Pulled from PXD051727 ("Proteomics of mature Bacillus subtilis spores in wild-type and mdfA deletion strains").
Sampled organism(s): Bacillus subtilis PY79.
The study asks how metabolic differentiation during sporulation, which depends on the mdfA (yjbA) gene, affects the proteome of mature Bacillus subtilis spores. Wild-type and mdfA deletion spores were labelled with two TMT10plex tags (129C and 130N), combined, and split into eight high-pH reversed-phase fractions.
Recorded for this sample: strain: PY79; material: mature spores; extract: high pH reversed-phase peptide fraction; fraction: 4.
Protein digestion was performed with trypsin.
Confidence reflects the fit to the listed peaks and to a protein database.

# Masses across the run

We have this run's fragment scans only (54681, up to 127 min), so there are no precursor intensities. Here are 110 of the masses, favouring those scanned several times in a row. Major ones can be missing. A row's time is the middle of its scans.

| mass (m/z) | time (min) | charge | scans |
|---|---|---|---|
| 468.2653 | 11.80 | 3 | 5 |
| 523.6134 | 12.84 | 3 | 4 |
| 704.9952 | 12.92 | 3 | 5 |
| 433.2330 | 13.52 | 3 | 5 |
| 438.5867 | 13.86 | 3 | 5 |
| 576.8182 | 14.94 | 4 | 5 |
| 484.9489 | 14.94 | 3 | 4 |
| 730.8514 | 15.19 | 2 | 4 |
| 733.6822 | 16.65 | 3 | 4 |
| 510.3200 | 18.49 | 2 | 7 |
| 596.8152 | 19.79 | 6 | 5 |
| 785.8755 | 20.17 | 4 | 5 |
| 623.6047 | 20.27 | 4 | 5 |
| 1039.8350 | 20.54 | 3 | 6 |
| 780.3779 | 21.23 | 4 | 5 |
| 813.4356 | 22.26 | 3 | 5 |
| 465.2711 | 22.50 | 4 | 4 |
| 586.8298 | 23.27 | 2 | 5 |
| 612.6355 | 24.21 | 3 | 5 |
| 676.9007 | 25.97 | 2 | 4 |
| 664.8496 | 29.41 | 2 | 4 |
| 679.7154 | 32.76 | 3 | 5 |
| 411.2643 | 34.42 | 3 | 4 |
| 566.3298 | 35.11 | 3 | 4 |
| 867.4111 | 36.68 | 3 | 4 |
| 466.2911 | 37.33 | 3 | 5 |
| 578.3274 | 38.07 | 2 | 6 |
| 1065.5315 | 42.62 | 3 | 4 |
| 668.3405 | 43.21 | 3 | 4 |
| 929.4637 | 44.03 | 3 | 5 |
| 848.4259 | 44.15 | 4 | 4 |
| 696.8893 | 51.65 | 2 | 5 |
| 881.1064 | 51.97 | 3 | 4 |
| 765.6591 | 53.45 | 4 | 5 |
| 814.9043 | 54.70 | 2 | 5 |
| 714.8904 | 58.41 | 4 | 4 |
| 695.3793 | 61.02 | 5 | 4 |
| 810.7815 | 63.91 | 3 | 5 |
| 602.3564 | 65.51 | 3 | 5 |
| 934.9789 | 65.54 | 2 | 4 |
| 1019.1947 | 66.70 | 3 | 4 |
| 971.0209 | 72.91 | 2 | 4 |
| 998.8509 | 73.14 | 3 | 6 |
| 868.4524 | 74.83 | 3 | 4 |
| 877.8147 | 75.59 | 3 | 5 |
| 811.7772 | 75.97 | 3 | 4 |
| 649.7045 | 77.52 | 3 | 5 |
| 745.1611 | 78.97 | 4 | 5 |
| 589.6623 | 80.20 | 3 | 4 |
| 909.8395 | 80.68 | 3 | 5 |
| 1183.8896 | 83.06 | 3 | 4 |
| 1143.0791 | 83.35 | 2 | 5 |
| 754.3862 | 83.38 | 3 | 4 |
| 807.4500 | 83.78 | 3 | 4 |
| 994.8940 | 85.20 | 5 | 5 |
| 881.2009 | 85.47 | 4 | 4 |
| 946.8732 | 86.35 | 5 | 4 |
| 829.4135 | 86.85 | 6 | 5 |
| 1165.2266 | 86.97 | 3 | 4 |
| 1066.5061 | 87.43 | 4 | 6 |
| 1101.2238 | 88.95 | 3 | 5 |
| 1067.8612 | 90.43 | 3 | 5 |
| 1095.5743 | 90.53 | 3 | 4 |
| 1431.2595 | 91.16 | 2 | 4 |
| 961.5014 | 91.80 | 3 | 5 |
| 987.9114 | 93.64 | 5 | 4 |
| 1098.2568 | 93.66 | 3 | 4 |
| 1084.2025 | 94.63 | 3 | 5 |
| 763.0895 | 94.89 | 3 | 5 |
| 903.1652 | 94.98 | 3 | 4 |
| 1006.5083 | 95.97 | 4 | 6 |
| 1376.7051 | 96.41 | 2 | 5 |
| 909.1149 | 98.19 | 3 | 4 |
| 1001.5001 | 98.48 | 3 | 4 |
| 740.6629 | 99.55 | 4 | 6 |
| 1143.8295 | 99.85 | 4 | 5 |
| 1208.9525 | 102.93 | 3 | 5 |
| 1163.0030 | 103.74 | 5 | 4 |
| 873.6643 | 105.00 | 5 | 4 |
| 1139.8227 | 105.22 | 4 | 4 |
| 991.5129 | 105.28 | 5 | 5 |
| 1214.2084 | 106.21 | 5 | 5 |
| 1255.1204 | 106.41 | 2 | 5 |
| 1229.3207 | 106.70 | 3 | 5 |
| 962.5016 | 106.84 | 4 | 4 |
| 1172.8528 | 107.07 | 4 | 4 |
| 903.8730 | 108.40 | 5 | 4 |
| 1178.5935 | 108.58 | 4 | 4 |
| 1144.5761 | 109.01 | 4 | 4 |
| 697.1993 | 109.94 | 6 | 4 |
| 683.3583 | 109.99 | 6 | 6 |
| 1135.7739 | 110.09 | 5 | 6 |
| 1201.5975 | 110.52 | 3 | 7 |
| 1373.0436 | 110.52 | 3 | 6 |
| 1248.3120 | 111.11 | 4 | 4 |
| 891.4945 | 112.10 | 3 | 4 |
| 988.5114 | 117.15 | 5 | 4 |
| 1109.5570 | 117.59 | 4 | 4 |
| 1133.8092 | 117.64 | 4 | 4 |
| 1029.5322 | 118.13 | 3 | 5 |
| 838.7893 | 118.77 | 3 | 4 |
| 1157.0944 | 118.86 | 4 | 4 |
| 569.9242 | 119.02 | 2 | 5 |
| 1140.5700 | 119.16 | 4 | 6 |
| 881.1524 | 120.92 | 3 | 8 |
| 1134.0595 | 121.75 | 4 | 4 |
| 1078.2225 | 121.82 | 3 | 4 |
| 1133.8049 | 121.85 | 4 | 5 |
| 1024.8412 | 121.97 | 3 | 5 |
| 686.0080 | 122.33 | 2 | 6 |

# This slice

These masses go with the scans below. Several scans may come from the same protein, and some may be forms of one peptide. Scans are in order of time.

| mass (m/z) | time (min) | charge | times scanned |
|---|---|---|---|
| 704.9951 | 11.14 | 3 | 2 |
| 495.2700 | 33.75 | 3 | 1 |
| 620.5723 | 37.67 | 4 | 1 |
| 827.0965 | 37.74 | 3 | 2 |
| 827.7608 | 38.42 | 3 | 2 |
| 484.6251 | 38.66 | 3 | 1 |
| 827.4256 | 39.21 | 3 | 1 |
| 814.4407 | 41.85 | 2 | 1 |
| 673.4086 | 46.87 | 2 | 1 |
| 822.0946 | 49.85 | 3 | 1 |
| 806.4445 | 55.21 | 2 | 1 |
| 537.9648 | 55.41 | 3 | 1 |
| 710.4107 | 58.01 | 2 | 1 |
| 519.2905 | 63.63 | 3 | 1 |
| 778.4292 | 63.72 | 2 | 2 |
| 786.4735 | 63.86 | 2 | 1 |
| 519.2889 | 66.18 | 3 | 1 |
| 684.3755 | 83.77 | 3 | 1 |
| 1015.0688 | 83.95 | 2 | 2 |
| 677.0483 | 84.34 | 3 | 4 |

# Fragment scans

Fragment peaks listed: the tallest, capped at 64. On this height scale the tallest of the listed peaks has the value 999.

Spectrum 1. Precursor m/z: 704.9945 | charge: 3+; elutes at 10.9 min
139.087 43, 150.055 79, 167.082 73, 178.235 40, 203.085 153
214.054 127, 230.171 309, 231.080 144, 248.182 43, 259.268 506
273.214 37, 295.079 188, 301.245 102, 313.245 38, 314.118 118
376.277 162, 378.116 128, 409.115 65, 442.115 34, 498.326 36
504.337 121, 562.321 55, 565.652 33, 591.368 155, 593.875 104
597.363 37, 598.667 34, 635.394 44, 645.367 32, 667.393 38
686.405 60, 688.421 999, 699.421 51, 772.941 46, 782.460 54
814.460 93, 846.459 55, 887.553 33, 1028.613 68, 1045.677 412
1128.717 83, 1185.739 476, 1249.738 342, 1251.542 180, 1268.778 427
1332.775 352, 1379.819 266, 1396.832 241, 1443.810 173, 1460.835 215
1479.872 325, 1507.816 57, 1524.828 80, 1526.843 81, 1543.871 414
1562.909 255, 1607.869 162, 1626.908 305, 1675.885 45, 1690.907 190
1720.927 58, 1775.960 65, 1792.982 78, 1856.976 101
Labelled peaks: no assignments
Peptide call: no peptide assigned

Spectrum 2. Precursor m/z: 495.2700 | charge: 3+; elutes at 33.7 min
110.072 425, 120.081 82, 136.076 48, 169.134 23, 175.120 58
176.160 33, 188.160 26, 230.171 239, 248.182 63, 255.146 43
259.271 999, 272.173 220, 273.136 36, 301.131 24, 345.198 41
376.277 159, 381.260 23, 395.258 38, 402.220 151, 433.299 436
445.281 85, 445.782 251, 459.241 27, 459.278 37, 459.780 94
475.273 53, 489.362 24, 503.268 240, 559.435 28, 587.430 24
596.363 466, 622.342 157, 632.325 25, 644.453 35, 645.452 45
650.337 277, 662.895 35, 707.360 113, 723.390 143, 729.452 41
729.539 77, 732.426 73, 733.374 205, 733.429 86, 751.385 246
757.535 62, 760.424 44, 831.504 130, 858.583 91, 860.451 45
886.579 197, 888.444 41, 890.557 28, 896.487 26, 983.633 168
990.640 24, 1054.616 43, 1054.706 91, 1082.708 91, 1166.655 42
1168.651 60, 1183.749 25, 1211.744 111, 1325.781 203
Labelled peaks:
376.277,y1 +K(+229.16)
433.299,y2 +G
596.363,y3 +Y
733.429,y4 +H
402.220,b2 +(+229.16)-GN(+0.98)
503.268,b3 +T
650.337,b4 +F
751.385,b5 +T
888.444,b6 +H
632.325,b4-H2O
733.374,b5-H2O
475.273,a3
622.342,a4
723.390,a5
860.451,a6
110.072,immonium H
120.081,immonium F
136.076,immonium Y
230.171,intact tag
Peptide call: (+229.16)-GN(+0.98)TFTHYGK(+229.16)
Confidence in the match: almost certain
Other candidates: none found

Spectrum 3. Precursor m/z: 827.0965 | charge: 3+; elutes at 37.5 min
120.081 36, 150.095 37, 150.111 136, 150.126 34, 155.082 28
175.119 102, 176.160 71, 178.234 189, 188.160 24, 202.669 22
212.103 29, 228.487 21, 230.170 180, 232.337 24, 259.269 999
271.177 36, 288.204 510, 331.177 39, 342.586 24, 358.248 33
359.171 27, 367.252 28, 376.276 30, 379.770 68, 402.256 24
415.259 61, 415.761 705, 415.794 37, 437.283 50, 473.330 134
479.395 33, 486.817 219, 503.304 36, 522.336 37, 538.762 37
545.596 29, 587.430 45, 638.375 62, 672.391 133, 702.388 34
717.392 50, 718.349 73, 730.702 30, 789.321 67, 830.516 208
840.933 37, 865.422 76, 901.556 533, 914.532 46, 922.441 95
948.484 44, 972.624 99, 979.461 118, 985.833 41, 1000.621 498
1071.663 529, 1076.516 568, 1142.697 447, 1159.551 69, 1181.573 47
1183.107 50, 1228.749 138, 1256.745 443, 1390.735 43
Labelled peaks:
175.119,y1 +R
288.204,y2 +I
718.349,y6
865.422,y7 +F
922.441,y8 +G
979.461,y9 +G
1076.516,y10 +P
538.762,y10++
587.430,b1 +(+229.16)-K(+229.16)
358.248,b2++ +Q
830.516,b3 +D
415.761,b3++
901.556,b4 +A
1000.621,b5 +V
1071.663,b6 +A
1142.697,b7 +A
1256.745,b8 +N
702.388,b9++ +M(+15.99)
271.177,y2-NH3
1159.551,y11-CH4SO
972.624,a5
1228.749,a8
155.082,PG internal
212.103,PGG internal
359.171,PGGF internal
120.081,immonium F
230.170,intact tag
Peptide call: (+229.16)-K(+229.16)QDAVAANM(+15.99)PGGFSNNDIR
Confidence in the match: almost certain
Other candidates: none found

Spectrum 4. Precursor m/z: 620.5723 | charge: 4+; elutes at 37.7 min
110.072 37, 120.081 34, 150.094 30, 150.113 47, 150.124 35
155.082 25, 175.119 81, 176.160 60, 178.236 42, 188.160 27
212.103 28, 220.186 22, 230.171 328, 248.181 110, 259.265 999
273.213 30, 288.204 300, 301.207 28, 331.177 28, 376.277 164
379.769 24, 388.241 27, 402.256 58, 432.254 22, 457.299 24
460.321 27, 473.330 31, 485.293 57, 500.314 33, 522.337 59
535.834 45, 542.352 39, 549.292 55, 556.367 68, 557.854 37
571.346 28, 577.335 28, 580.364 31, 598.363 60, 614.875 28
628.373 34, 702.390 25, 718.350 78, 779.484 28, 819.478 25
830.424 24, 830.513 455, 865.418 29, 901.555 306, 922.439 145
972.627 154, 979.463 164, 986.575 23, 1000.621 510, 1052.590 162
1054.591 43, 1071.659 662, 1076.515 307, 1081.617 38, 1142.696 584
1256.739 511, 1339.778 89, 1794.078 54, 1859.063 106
Same neutral mass as scan 3, at another charge and at about the same time. Recurring here: that scan's b9++, y1, y2, y6, y7, y8, y9 and y10.
Labelled peaks:
175.119,y1 +R
288.204,y2 +I
718.350,y6
865.418,y7 +F
922.439,y8 +G
979.463,y9 +G
1076.515,y10 +P
830.513,b3 +(+229.16)-K(+229.16)QD
901.555,b4 +A
1000.621,b5 +V
1071.659,b6 +A
1142.696,b7 +A
1256.739,b8 +N
702.390,b9++ +M(+15.99)
1339.778,b9-CH4SO
972.627,a5
155.082,PG internal
212.103,PGG internal
120.081,immonium F
230.171,intact tag
Peptide call: (+229.16)-K(+229.16)QDAVAANM(+15.99)PGGFSNNDIR
Confidence in the match: almost certain
Other candidates: none found

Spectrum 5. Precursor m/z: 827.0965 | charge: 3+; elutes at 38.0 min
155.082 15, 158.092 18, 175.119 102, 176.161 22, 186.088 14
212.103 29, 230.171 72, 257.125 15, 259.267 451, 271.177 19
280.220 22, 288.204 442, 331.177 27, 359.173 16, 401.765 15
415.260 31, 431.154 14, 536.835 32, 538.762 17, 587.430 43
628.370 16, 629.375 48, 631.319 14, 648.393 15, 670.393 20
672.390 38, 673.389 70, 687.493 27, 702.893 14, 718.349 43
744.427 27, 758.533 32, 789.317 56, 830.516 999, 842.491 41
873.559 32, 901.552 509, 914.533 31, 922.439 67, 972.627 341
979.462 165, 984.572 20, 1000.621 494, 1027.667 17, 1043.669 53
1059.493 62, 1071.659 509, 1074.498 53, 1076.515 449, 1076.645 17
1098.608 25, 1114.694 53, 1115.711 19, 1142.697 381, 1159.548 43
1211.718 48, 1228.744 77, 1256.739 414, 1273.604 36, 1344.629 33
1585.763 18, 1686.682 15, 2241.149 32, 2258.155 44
Same precursor as scan 3. The peaks in common include that scan's b8, y1, y2, y6, y8, y9, y10 and y10++.
Labelled peaks:
175.119,y1 +R
288.204,y2 +I
631.319,y5 +NND
718.349,y6 +S
922.439,y8 +GF
979.462,y9 +G
1076.515,y10 +P
538.762,y10++
587.430,b1 +(+229.16)-K(+229.16)
830.516,b3 +QD
901.552,b4 +A
1000.621,b5 +V
1071.659,b6 +A
1142.697,b7 +A
1256.739,b8 +N
158.092,y1-NH3
271.177,y2-NH3
1059.493,y10-NH3
1159.548,y11-CH4SO
1344.629,y13-CH4SO
687.493,a2
873.559,a4
972.627,a5
1043.669,a6
1114.694,a7
1228.744,a8
155.082,PG internal
186.088,AN internal
212.103,PGG internal
257.125,AAN internal
359.173,PGGF internal
431.154,SNND internal
230.171,intact tag
Peptide call: (+229.16)-K(+229.16)QDAVAANM(+15.99)PGGFSNNDIR
Confidence in the match: almost certain
Other candidates: none found

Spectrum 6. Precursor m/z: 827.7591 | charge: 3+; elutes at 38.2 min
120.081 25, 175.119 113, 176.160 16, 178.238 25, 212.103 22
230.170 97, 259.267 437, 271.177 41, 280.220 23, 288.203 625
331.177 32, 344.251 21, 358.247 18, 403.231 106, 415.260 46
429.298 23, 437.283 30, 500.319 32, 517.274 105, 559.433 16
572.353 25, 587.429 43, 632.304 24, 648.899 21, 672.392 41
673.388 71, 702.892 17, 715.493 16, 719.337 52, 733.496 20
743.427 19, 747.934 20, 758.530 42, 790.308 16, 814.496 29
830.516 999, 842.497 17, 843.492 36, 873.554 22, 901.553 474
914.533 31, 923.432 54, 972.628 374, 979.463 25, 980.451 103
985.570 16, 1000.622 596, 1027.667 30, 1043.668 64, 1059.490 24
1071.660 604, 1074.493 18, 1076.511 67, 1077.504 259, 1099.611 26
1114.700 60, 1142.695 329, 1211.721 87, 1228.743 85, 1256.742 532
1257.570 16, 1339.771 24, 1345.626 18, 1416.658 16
Labelled peaks:
175.119,y1 +R
288.203,y2 +I
403.231,y3 +D
517.274,y4 +N
632.304,y5 +N(+0.98)
719.337,y6 +S
923.432,y8 +GF
980.451,y9 +G
1077.504,y10 +P
587.429,b1 +(+229.16)-K(+229.16)
715.493,b2 +Q
358.247,b2++
830.516,b3 +D
901.553,b4 +A
1000.622,b5 +V
1071.660,b6 +A
1142.695,b7 +A
1256.742,b8 +N
271.177,y2-NH3
1059.490,y10-H2O
1345.626,y13-CH4SO
1416.658,y14-CH4SO
1339.771,b9-CH4SO
559.433,a1
873.554,a4
972.628,a5
1043.668,a6
1114.700,a7
1228.743,a8
212.103,PGG internal
120.081,immonium F
230.170,intact tag
Peptide call: (+229.16)-K(+229.16)QDAVAANM(+15.99)PGGFSN(+0.98)NDIR with an M+1 precursor
Confidence in the match: highly likely
Other candidates: none found

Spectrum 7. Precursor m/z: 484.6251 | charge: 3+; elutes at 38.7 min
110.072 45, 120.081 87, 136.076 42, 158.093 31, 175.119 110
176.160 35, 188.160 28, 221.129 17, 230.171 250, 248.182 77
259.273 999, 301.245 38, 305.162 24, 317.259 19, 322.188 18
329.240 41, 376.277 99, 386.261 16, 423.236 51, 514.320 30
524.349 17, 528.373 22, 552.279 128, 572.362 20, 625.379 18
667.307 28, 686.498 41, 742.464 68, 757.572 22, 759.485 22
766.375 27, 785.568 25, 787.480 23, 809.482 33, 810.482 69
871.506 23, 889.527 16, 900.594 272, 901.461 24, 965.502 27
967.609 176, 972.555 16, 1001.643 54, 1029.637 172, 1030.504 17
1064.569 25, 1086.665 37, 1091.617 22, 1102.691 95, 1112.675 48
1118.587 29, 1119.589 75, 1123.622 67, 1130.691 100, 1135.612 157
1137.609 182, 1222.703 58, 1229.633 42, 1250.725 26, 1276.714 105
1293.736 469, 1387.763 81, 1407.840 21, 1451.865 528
Labelled peaks:
175.119,y1 +R
322.188,y2 +F
423.236,y3 +T
552.279,y4 +E
667.307,y5 +D
766.375,y6 +V
329.240,b1 +(+229.16)-V
686.498,b2 +K(+229.16)
785.568,b3 +V
900.594,b4 +D
1029.637,b5 +E
1130.691,b6 +T
158.093,y1-NH3
305.162,y2-NH3
1112.675,b6-H2O
301.245,a1
757.572,a3
1001.643,a5
1102.691,a6
1451.865,prec
572.362,K(+229.16)VD internal
120.081,immonium F
230.171,intact tag
Peptide call: (+229.16)-VK(+229.16)VDETFR
Confidence in the match: almost certain
Other candidates: none found

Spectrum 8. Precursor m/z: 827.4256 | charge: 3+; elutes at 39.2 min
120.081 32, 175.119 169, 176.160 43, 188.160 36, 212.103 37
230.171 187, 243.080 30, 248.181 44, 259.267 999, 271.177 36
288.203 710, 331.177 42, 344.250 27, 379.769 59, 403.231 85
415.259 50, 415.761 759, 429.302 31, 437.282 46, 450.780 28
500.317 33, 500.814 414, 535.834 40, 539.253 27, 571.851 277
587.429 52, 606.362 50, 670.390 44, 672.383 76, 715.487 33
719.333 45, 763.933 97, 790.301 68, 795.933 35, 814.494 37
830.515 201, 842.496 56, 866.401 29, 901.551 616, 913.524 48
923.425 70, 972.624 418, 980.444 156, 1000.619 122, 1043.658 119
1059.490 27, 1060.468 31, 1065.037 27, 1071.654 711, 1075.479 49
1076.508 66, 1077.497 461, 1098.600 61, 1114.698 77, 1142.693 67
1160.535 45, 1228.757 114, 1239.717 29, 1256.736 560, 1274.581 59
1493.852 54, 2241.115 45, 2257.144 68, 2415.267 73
Compared with scan 3, the neutral mass is about 0.99 Da heavier. The peaks in common include that scan's b3++, b4, b5, b6, b7, b8, y1 and y2. Moved by the same mass: scan 3's y6 to 719.333, y7 to 866.401, y8 to 923.425, y9 to 980.444, y10 to 1077.497.
Labelled peaks:
175.119,y1 +R
288.203,y2 +I
403.231,y3 +D
719.333,y6 +SNN(+0.98)
866.401,y7 +F
923.425,y8 +G
980.444,y9 +G
1077.497,y10 +P
539.253,y10++
587.429,b1 +(+229.16)-K(+229.16)
715.487,b2 +Q
830.515,b3 +D
415.761,b3++
901.551,b4 +A
1000.619,b5 +V
500.814,b5++
1071.654,b6 +A
1142.693,b7 +A
571.851,b7++
1256.736,b8 +N
271.177,y2-NH3
1059.490,y10-H2O
1060.468,y10-NH3
1160.535,y11-CH4SO
1274.581,y12-CH4SO
1239.717,b8-NH3
1493.852,b11-CH4SO
972.624,a5
1043.658,a6
1114.698,a7
212.103,PGG internal
120.081,immonium F
230.171,intact tag
Peptide call: (+229.16)-K(+229.16)QDAVAANM(+15.99)PGGFSNN(+0.98)DIR
Confidence in the match: more likely than not
Other candidates: (+229.16)-K(+229.16)QDAVAANM(+15.99)PGGFSN(+0.98)NDIR [less likely]

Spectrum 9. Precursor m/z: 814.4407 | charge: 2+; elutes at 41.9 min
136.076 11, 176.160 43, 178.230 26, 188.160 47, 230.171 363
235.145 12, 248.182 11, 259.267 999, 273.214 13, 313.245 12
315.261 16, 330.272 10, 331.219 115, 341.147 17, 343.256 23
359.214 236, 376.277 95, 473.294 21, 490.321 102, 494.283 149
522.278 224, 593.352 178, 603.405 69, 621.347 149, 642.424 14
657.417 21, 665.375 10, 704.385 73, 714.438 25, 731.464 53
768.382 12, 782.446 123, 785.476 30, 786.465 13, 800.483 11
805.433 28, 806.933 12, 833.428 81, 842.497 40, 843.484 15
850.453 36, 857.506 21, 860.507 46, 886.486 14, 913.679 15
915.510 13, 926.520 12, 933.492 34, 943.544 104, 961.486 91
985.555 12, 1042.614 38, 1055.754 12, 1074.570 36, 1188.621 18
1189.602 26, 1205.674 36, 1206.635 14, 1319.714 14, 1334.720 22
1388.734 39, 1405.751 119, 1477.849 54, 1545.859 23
Labelled peaks:
376.277,y1 +K(+229.16)
490.321,y2 +N
603.405,y3 +L
731.464,y4 +Q
860.507,y5 +E
359.214,b1 +(+229.16)-E
522.278,b2 +Y
621.347,b3 +V
768.382,b4 +M(+15.99)
473.294,y2-NH3
714.438,y4-NH3
842.497,y5-H2O
843.484,y5-NH3
943.544,y6-CH4SO
1042.614,y7-CH4SO
1205.674,y8-CH4SO
704.385,b4-CH4SO
833.428,b5-CH4SO
961.486,b6-CH4SO
1074.570,b7-CH4SO
1188.621,b8-CH4SO
331.219,a1
494.283,a2
593.352,a3
782.446,prec-CH4SO++
805.433,prec-H2O++
136.076,immonium Y
230.171,intact tag
Peptide call: (+229.16)-EYVM(+15.99)EQLNK(+229.16)
Confidence in the match: almost certain
Other candidates: none found

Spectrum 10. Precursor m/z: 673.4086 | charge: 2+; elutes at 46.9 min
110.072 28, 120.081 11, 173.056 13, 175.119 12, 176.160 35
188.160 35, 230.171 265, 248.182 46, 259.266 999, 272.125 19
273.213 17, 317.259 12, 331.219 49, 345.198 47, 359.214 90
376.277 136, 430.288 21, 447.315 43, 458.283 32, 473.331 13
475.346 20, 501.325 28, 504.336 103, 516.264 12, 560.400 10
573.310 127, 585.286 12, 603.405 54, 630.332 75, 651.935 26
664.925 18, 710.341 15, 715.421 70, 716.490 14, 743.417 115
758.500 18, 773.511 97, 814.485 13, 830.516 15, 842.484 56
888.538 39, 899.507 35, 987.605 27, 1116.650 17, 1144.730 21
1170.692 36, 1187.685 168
Labelled peaks:
376.277,y1 +K(+229.16)
447.315,y2 +A
504.336,y3 +G
603.405,y4 +V
716.490,y5 +L
773.511,y6 +G
888.538,y7 +D
987.605,y8 +V
359.214,b1 +(+229.16)-E
458.283,b2 +V
573.310,b3 +D
630.332,b4 +G
743.417,b5 +L
842.484,b6 +V
899.507,b7 +G
331.219,a1
430.288,a2
715.421,a5
814.485,a6
272.125,VDG internal
230.171,intact tag
Peptide call: (+229.16)-EVDGLVGAK(+229.16)
Confidence in the match: almost certain
Other candidates: none found

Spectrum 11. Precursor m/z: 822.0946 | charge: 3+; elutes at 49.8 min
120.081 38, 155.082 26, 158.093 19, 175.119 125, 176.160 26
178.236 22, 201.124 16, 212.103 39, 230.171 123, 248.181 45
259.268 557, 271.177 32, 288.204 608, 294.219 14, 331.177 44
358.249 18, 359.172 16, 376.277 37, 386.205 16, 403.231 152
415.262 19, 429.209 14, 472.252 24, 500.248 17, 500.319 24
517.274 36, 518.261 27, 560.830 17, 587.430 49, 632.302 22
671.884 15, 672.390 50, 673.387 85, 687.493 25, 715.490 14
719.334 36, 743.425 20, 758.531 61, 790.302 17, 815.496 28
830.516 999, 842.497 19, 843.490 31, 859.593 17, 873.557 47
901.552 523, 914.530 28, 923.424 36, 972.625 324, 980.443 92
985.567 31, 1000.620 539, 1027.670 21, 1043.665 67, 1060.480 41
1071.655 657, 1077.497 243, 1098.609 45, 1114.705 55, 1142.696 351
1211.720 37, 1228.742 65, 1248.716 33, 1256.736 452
Against scan 4, the neutral mass is about 15.00 Da lighter. Shared peaks include that scan's b3, b4, b5, b6, b7, b8, y1 and y2.
Labelled peaks:
175.119,y1 +R
288.204,y2 +I
403.231,y3 +D
518.261,y4 +N(+0.98)
632.302,y5 +N
719.334,y6 +S
923.424,y8 +GF
980.443,y9 +G
1077.497,y10 +P
587.430,b1 +(+229.16)-K(+229.16)
294.219,b1++
715.490,b2 +Q
358.249,b2++
830.516,b3 +D
901.552,b4 +A
1000.620,b5 +V
1071.655,b6 +A
1142.696,b7 +A
1256.736,b8 +N
158.093,y1-NH3
271.177,y2-NH3
386.205,y3-NH3
500.248,y4-H2O
1060.480,y10-NH3
687.493,a2
873.557,a4
972.625,a5
1043.665,a6
1114.705,a7
1228.742,a8
155.082,PG internal
212.103,PGG internal
359.172,PGGF internal
120.081,immonium F
230.171,intact tag
Peptide call: (+229.16)-K(+229.16)QDAVAANMPGGFSNN(+0.98)DIR
Confidence in the match: about even
Other candidates: (+229.16)-K(+229.16)QDAVAANMPGGFSN(+0.98)NDIR [about even]

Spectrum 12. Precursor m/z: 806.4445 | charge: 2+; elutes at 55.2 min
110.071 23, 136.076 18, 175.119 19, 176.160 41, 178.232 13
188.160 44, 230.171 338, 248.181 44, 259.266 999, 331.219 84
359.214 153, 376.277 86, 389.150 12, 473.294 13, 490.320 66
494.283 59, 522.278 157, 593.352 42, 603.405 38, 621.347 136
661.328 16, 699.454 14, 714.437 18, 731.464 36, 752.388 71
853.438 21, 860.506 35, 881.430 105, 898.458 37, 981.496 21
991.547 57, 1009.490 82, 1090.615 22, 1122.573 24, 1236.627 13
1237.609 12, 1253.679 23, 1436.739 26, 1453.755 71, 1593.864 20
Compared with scan 9, the neutral mass is about 15.99 Da lighter. Shared peaks include that scan's b1, b2, b3, y1, y2, y3, y4 and y5. Moved by the same mass: scan 9's b4 to 752.388.
Labelled peaks:
376.277,y1 +K(+229.16)
490.320,y2 +N
603.405,y3 +L
731.464,y4 +Q
860.506,y5 +E
991.547,y6 +M
1090.615,y7 +V
1253.679,y8 +Y
359.214,b1 +(+229.16)-E
522.278,b2 +Y
621.347,b3 +V
752.388,b4 +M
881.430,b5 +E
1009.490,b6 +Q
1122.573,b7 +L
1236.627,b8 +N
473.294,y2-NH3
714.437,y4-NH3
331.219,a1
494.283,a2
593.352,a3
853.438,a5
981.496,a6
389.150,MEQ internal
136.076,immonium Y
230.171,intact tag
Peptide call: (+229.16)-EYVMEQLNK(+229.16)
Confidence in the match: almost certain
Other candidates: none found

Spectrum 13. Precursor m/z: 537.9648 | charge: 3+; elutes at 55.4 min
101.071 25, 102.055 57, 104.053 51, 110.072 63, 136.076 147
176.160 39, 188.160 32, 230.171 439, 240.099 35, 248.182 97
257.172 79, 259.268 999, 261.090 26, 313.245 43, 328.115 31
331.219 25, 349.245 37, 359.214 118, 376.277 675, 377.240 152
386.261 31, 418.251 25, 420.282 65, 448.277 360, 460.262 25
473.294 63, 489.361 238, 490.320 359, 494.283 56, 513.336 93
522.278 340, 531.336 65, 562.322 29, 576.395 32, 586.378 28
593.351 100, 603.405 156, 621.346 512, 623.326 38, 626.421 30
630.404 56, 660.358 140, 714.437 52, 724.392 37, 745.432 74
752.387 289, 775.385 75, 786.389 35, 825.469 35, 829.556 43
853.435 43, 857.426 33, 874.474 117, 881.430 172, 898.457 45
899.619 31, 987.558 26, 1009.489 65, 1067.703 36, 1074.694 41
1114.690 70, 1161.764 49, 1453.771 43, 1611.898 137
The same neutral mass as scan 12, at another charge and at about the same time. Recurring here: scan 12's b2, b3, b4, b5, b6, y1, y2 and y3.
Labelled peaks:
376.277,y1 +K(+229.16)
490.320,y2 +N
603.405,y3 +L
359.214,b1 +(+229.16)-E
522.278,b2 +Y
621.346,b3 +V
752.387,b4 +M
881.430,b5 +E
1009.489,b6 +Q
473.294,y2-NH3
586.378,y3-NH3
714.437,y4-NH3
331.219,a1
494.283,a2
593.351,a3
724.392,a4
853.435,a5
261.090,ME internal
101.071,immonium Q
102.055,immonium E
104.053,immonium M
136.076,immonium Y
230.171,intact tag
Peptide call: (+229.16)-EYVMEQLNK(+229.16)
Confidence in the match: almost certain
Other candidates: none found

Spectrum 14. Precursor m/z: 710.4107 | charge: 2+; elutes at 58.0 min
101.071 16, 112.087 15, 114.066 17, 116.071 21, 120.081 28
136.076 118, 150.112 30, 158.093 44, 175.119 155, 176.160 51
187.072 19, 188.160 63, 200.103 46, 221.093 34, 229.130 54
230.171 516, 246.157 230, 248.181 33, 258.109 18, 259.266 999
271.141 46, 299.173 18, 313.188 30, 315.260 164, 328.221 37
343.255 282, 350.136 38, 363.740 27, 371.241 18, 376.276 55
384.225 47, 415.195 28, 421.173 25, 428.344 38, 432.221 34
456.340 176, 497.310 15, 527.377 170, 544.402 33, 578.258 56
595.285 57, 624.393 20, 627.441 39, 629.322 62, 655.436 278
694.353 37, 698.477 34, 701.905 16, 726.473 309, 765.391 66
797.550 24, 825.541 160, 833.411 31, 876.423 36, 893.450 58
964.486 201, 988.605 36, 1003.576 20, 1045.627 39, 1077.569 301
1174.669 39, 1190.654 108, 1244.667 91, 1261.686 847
Labelled peaks:
175.119,y1 +R
246.157,y2 +A
432.221,y4 +GE
595.285,y5 +Y
694.353,y6 +V
765.391,y7 +A
893.450,y8 +Q
964.486,y9 +A
1077.569,y10 +L
343.255,b1 +(+229.16)-L
456.340,b2 +L
527.377,b3 +A
655.436,b4 +Q
726.473,b5 +A
825.541,b6 +V
988.605,b7 +Y
1045.627,b8 +G
1174.669,b9 +E
158.093,y1-NH3
229.130,y2-NH3
415.195,y4-NH3
578.258,y5-NH3
876.423,y8-NH3
315.260,a1
428.344,a2
627.441,a4
698.477,a5
797.550,a6
701.905,prec-NH3++
187.072,GE internal
200.103,AQ internal
221.093,YG internal
258.109,GEA internal
271.141,AQA internal
299.173,QAV internal
313.188,LAQ internal
350.136,YGE internal
384.225,LAQA internal
421.173,YGEA internal
101.071,immonium Q
112.087,immonium R-NH3
136.076,immonium Y
230.171,intact tag
Peptide call: (+229.16)-LLAQAVYGEAR
Confidence in the match: almost certain
Other candidates: none found

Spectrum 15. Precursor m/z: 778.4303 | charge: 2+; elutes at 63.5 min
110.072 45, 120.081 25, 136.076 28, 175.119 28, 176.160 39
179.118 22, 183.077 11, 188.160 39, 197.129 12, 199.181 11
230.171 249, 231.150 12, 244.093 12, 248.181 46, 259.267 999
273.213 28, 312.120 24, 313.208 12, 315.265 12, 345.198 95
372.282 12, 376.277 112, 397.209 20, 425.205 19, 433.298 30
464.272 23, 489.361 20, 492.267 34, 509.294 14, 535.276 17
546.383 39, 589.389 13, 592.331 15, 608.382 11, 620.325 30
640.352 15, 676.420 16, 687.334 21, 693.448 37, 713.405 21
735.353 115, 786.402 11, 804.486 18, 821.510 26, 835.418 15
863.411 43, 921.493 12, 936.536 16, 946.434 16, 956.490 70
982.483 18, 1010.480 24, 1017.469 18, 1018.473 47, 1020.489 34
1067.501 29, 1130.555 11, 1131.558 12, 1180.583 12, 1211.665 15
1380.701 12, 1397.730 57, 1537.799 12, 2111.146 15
Labelled peaks:
376.277,y1 +K(+229.16)
489.361,y2 +L
546.383,y3 +G
693.448,y4 +F
821.510,y5 +Q
936.536,y6 +D
1211.665,y8 +FQ
345.198,b1 +(+229.16)-N(+0.98)
492.267,b2 +F
620.325,b3 +Q
735.353,b4 +D
863.411,b5 +Q
1010.480,b6 +F
1067.501,b7 +G
1180.583,b8 +L
676.420,y4-NH3
804.486,y5-NH3
464.272,a2
592.331,a3
835.418,a5
982.483,a6
120.081,immonium F
230.171,intact tag
Peptide call: (+229.16)-N(+0.98)FQDQFGLK(+229.16)
Confidence in the match: almost certain
Other candidates: none found

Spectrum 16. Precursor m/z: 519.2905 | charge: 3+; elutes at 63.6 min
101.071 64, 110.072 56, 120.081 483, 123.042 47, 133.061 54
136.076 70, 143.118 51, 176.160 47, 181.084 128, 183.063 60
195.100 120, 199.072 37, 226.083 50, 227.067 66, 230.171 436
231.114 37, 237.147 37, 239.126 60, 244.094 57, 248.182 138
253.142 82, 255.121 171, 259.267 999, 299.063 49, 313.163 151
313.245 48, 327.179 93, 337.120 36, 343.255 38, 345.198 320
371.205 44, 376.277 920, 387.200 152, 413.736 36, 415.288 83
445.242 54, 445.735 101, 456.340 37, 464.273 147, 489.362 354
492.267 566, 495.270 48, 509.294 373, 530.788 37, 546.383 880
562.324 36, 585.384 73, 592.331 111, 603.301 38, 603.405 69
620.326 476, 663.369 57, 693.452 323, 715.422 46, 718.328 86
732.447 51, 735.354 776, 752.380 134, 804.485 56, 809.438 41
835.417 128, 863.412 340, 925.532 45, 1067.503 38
The same neutral mass as scan 15, in a different charge state and at about the same time. Shared peaks include that scan's b3, b4, b5, b7, y1, y2, y3 and y4.
Labelled peaks:
376.277,y1 +K(+229.16)
489.362,y2 +L
546.383,y3 +G
693.452,y4 +F
345.198,b1 +(+229.16)-N(+0.98)
492.267,b2 +F
620.326,b3 +Q
735.354,b4 +D
863.412,b5 +Q
1067.503,b7 +FG
804.485,y5-NH3
603.301,b3-NH3
718.328,b4-NH3
464.273,a2
592.331,a3
835.417,a5
244.094,QD internal
101.071,immonium Q
120.081,immonium F
230.171,intact tag
Peptide call: (+229.16)-N(+0.98)FQDQFGLK(+229.16)
Confidence in the match: almost certain
Other candidates: none found

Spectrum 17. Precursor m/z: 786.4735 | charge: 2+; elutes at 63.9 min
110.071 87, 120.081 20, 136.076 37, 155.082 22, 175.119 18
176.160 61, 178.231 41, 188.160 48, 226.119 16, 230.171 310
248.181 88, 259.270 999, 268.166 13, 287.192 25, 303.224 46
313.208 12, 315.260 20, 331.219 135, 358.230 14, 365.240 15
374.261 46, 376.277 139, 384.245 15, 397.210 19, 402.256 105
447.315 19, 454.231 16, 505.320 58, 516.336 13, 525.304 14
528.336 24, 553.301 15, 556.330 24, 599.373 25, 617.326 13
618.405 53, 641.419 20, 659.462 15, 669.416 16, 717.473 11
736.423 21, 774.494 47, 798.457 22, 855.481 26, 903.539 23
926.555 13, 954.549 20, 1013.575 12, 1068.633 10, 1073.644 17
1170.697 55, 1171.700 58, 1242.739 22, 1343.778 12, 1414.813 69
Labelled peaks:
376.277,y1 +K(+229.16)
505.320,y2 +E
618.405,y3 +L
717.473,y4 +V
774.494,y5 +G
903.539,y6 +E
1073.644,y8 +GL
1170.697,y9 +P
331.219,b1 +(+229.16)-T
402.256,b2 +A
556.330,b4 +PG
669.416,b5 +L
798.457,b6 +E
855.481,b7 +G
954.549,b8 +V
384.245,b2-H2O
303.224,a1
374.261,a2
528.336,a4
641.419,a5
926.555,a8
226.119,APG internal
268.166,PGL internal
397.210,PGLE internal
454.231,PGLEG internal
553.301,PGLEGV internal
230.171,intact tag
1171.700,y9 isotope
Peptide call: (+229.16)-TAPGLEGVLEK(+229.16)
Confidence in the match: almost certain
Other candidates: none found

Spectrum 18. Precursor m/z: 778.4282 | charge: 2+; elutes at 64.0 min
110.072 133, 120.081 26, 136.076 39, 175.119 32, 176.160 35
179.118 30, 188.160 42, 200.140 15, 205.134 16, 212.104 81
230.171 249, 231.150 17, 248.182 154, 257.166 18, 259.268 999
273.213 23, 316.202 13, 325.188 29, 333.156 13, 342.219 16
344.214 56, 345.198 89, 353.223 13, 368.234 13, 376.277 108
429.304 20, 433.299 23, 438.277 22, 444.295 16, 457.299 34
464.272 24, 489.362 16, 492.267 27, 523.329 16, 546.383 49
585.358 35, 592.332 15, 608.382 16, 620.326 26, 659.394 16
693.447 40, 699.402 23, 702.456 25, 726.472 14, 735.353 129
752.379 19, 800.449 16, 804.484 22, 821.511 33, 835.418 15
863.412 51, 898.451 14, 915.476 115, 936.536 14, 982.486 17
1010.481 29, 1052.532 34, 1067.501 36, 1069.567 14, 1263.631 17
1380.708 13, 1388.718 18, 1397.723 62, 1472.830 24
Same precursor as scan 15. Shared peaks include scan 15's b6, b7, y1, y2, y3, y4, y5 and y6.
Labelled peaks:
376.277,y1 +K(+229.16)
489.362,y2 +L
546.383,y3 +G
693.447,y4 +F
821.511,y5 +Q
936.536,y6 +D
345.198,b1 +(+229.16)-N(+0.98)
492.267,b2 +F
620.326,b3 +Q
735.353,b4 +D
863.412,b5 +Q
1010.481,b6 +F
1067.501,b7 +G
804.484,y5-NH3
464.272,a2
592.332,a3
835.418,a5
982.486,a6
333.156,QFG internal
120.081,immonium F
230.171,intact tag
Peptide call: (+229.16)-N(+0.98)FQDQFGLK(+229.16)
Confidence in the match: highly likely
Other candidates: none found

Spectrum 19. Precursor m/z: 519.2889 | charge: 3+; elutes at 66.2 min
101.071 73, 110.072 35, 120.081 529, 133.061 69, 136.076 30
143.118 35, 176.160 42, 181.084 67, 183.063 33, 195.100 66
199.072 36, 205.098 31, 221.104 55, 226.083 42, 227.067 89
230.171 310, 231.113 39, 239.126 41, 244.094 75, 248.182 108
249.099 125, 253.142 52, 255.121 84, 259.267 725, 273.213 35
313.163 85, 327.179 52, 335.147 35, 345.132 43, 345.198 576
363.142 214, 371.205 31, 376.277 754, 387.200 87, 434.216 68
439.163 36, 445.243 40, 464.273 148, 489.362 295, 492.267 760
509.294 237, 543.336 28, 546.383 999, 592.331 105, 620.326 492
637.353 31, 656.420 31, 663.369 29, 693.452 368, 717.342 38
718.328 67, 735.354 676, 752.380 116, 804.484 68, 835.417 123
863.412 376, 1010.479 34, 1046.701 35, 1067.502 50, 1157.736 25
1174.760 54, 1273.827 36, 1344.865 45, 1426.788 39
Same neutral mass as scan 15, at another charge, but 3 min later. Shared peaks include that scan's b4, b5, b6, b7, y1, y2, y3 and y4.
Labelled peaks:
376.277,y1 +K(+229.16)
489.362,y2 +L
546.383,y3 +G
693.452,y4 +F
345.198,b1 +(+229.16)-N(+0.98)
492.267,b2 +F
620.326,b3 +Q
735.354,b4 +D
863.412,b5 +Q
1010.479,b6 +F
1067.502,b7 +G
804.484,y5-NH3
717.342,b4-H2O
718.328,b4-NH3
464.273,a2
592.331,a3
835.417,a5
205.098,FG internal
244.094,QD internal
101.071,immonium Q
120.081,immonium F
230.171,intact tag
Peptide call: (+229.16)-N(+0.98)FQDQFGLK(+229.16)
Confidence in the match: almost certain
Other candidates: none found

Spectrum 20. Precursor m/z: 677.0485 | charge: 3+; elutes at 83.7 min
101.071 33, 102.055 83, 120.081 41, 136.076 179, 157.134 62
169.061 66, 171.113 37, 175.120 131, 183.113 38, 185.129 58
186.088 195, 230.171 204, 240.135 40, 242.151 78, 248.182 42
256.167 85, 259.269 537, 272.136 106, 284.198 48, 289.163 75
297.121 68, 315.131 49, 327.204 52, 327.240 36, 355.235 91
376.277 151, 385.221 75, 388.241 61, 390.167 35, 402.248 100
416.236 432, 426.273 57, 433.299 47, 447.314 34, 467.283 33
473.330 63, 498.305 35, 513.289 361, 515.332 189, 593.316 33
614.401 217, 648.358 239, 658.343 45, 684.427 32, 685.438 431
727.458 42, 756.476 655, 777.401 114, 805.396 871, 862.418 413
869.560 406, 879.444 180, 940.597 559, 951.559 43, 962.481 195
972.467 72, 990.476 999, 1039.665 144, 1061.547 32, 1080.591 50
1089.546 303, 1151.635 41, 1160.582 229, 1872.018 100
Labelled peaks:
175.120,y1 +R
289.163,y2 +N
402.248,y3 +L
515.332,y4 +I
614.401,y5 +V
685.438,y6 +A
756.476,y7 +A
869.560,y8 +I
940.597,y9 +A
1039.665,y10 +V
416.236,b2 +(+229.16)-GE
513.289,b3 +P
805.396,b5 +YE
862.418,b6 +G
990.476,b7 +Q
1089.546,b8 +V
1160.582,b9 +A
272.136,y2-NH3
385.221,y3-NH3
498.305,y4-NH3
658.343,b4-H2O
972.467,b7-H2O
388.241,a2
777.401,a5
962.481,a7
1061.547,a8
157.134,AI-CO internal
171.113,VA internal
185.129,AI internal
186.088,GQ internal
242.151,AAV internal
256.167,AIA internal
284.198,VAI internal
297.121,EGQ-H2O internal
315.131,EGQ internal
327.204,AIAA internal
355.235,VAIA internal
390.167,EPY internal
101.071,immonium Q
102.055,immonium E
136.076,immonium Y
230.171,intact tag
Peptide call: (+229.16)-GEPYEGQVAIAAVILNR
Confidence in the match: almost certain
Other candidates: none found

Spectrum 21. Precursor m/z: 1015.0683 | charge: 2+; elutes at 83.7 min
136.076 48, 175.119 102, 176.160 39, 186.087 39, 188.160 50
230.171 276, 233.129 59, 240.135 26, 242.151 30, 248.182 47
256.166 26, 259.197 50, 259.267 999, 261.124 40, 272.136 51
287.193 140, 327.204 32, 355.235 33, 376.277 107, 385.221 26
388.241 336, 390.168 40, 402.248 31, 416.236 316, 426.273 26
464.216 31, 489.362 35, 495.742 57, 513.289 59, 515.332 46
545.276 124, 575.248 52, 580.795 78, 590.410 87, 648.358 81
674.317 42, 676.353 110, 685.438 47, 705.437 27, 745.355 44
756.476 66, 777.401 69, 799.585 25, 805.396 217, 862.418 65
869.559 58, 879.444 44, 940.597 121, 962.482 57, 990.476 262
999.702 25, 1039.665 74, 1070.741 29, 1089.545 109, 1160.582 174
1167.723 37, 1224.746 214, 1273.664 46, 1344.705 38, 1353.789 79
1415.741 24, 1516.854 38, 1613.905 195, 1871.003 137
The same neutral mass as scan 20, in a different charge state and at about the same time. Shared peaks include scan 20's y1, y3, y4, y6, y7, y8, y9 and y10.
Labelled peaks:
175.119,y1 +R
402.248,y3 +LN
515.332,y4 +I
685.438,y6 +AV
756.476,y7 +A
869.559,y8 +I
940.597,y9 +A
1039.665,y10 +V
1167.723,y11 +Q
1224.746,y12 +G
1353.789,y13 +E
1516.854,y14 +Y
1613.905,y15 +P
287.193,b1 +(+229.16)-G
416.236,b2 +E
513.289,b3 +P
676.353,b4 +Y
805.396,b5 +E
862.418,b6 +G
990.476,b7 +Q
1089.545,b8 +V
1160.582,b9 +A
1273.664,b10 +I
1344.705,b11 +A
1415.741,b12 +A
272.136,y2-NH3
385.221,y3-NH3
259.197,a1
388.241,a2
648.358,a4
777.401,a5
962.482,a7
186.087,GQ internal
233.129,PY-CO internal
242.151,AAV internal
256.166,AIA internal
261.124,PY internal
327.204,AIAA internal
355.235,VAIA internal
390.168,EPY internal
575.248,PYEGQ internal
674.317,PYEGQV internal
136.076,immonium Y
230.171,intact tag
Peptide call: (+229.16)-GEPYEGQVAIAAVILNR
Confidence in the match: almost certain
Other candidates: none found

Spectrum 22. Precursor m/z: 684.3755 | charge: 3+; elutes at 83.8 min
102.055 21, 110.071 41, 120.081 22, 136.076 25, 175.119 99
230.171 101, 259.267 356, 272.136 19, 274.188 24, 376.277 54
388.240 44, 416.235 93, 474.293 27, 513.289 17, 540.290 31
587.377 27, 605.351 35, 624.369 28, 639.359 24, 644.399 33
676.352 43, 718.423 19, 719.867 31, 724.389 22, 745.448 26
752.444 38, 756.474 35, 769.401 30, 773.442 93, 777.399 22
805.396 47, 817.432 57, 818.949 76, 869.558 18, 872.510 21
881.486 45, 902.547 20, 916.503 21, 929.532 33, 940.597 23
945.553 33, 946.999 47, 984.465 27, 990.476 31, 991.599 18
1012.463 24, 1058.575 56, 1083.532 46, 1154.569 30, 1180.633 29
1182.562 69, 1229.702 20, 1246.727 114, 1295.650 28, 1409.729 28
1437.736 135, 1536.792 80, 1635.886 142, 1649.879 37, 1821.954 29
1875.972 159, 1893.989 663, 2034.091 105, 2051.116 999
Labelled peaks: no assignments
Peptide call: none found

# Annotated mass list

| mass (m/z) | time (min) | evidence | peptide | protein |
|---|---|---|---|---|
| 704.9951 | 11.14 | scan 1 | unassigned | - |
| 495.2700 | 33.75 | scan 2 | (+229.16)-GN(+0.98)TFTHYGK(+229.16) | sleB |
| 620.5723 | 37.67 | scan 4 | (+229.16)-K(+229.16)QDAVAANM(+15.99)PGGFSNNDIR | sleB |
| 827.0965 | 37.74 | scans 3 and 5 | (+229.16)-K(+229.16)QDAVAANM(+15.99)PGGFSNNDIR | sleB |
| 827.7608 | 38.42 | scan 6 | (+229.16)-K(+229.16)QDAVAANM(+15.99)PGGFSN(+0.98)NDIR with an M+1 precursor | sleB |
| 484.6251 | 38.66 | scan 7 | (+229.16)-VK(+229.16)VDETFR | dnaX |
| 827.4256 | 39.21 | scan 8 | (+229.16)-K(+229.16)QDAVAANM(+15.99)PGGFSNN(+0.98)DIR (site uncertain) | sleB |
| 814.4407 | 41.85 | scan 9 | (+229.16)-EYVM(+15.99)EQLNK(+229.16) | sleB |
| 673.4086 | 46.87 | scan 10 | (+229.16)-EVDGLVGAK(+229.16) | sleB |
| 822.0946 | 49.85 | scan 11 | (+229.16)-K(+229.16)QDAVAANMPGGFSNN(+0.98)DIR (site uncertain) | sleB |
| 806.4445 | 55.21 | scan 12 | (+229.16)-EYVMEQLNK(+229.16) | sleB |
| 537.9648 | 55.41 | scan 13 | (+229.16)-EYVMEQLNK(+229.16) | sleB |
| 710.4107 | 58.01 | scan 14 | (+229.16)-LLAQAVYGEAR | sleB |
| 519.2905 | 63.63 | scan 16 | (+229.16)-N(+0.98)FQDQFGLK(+229.16) | sleB |
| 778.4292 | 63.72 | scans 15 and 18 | (+229.16)-N(+0.98)FQDQFGLK(+229.16) | sleB |
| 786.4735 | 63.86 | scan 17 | (+229.16)-TAPGLEGVLEK(+229.16) | dnaX |
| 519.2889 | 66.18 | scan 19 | (+229.16)-N(+0.98)FQDQFGLK(+229.16) | sleB |
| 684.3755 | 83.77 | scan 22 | unassigned | - |
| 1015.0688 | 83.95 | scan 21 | (+229.16)-GEPYEGQVAIAAVILNR | sleB |
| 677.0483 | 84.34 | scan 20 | (+229.16)-GEPYEGQVAIAAVILNR | sleB |

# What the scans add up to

- Scans 2, 3, 4, 5, 6, 8, 9, 10, 11, 12, 13, 14, 15, 16, 18, 19, 20 and 21: 7 peptides of Spore cortex-lytic enzyme (sleB, P50739). These scans cover residues 75-92, 106-123 and 176-222 of its 305 residues.
- Scans 7 and 17: 2 peptides of DNA polymerase III subunit tau (dnaX, P09122). These scans cover residues 297-315 of its 563 residues.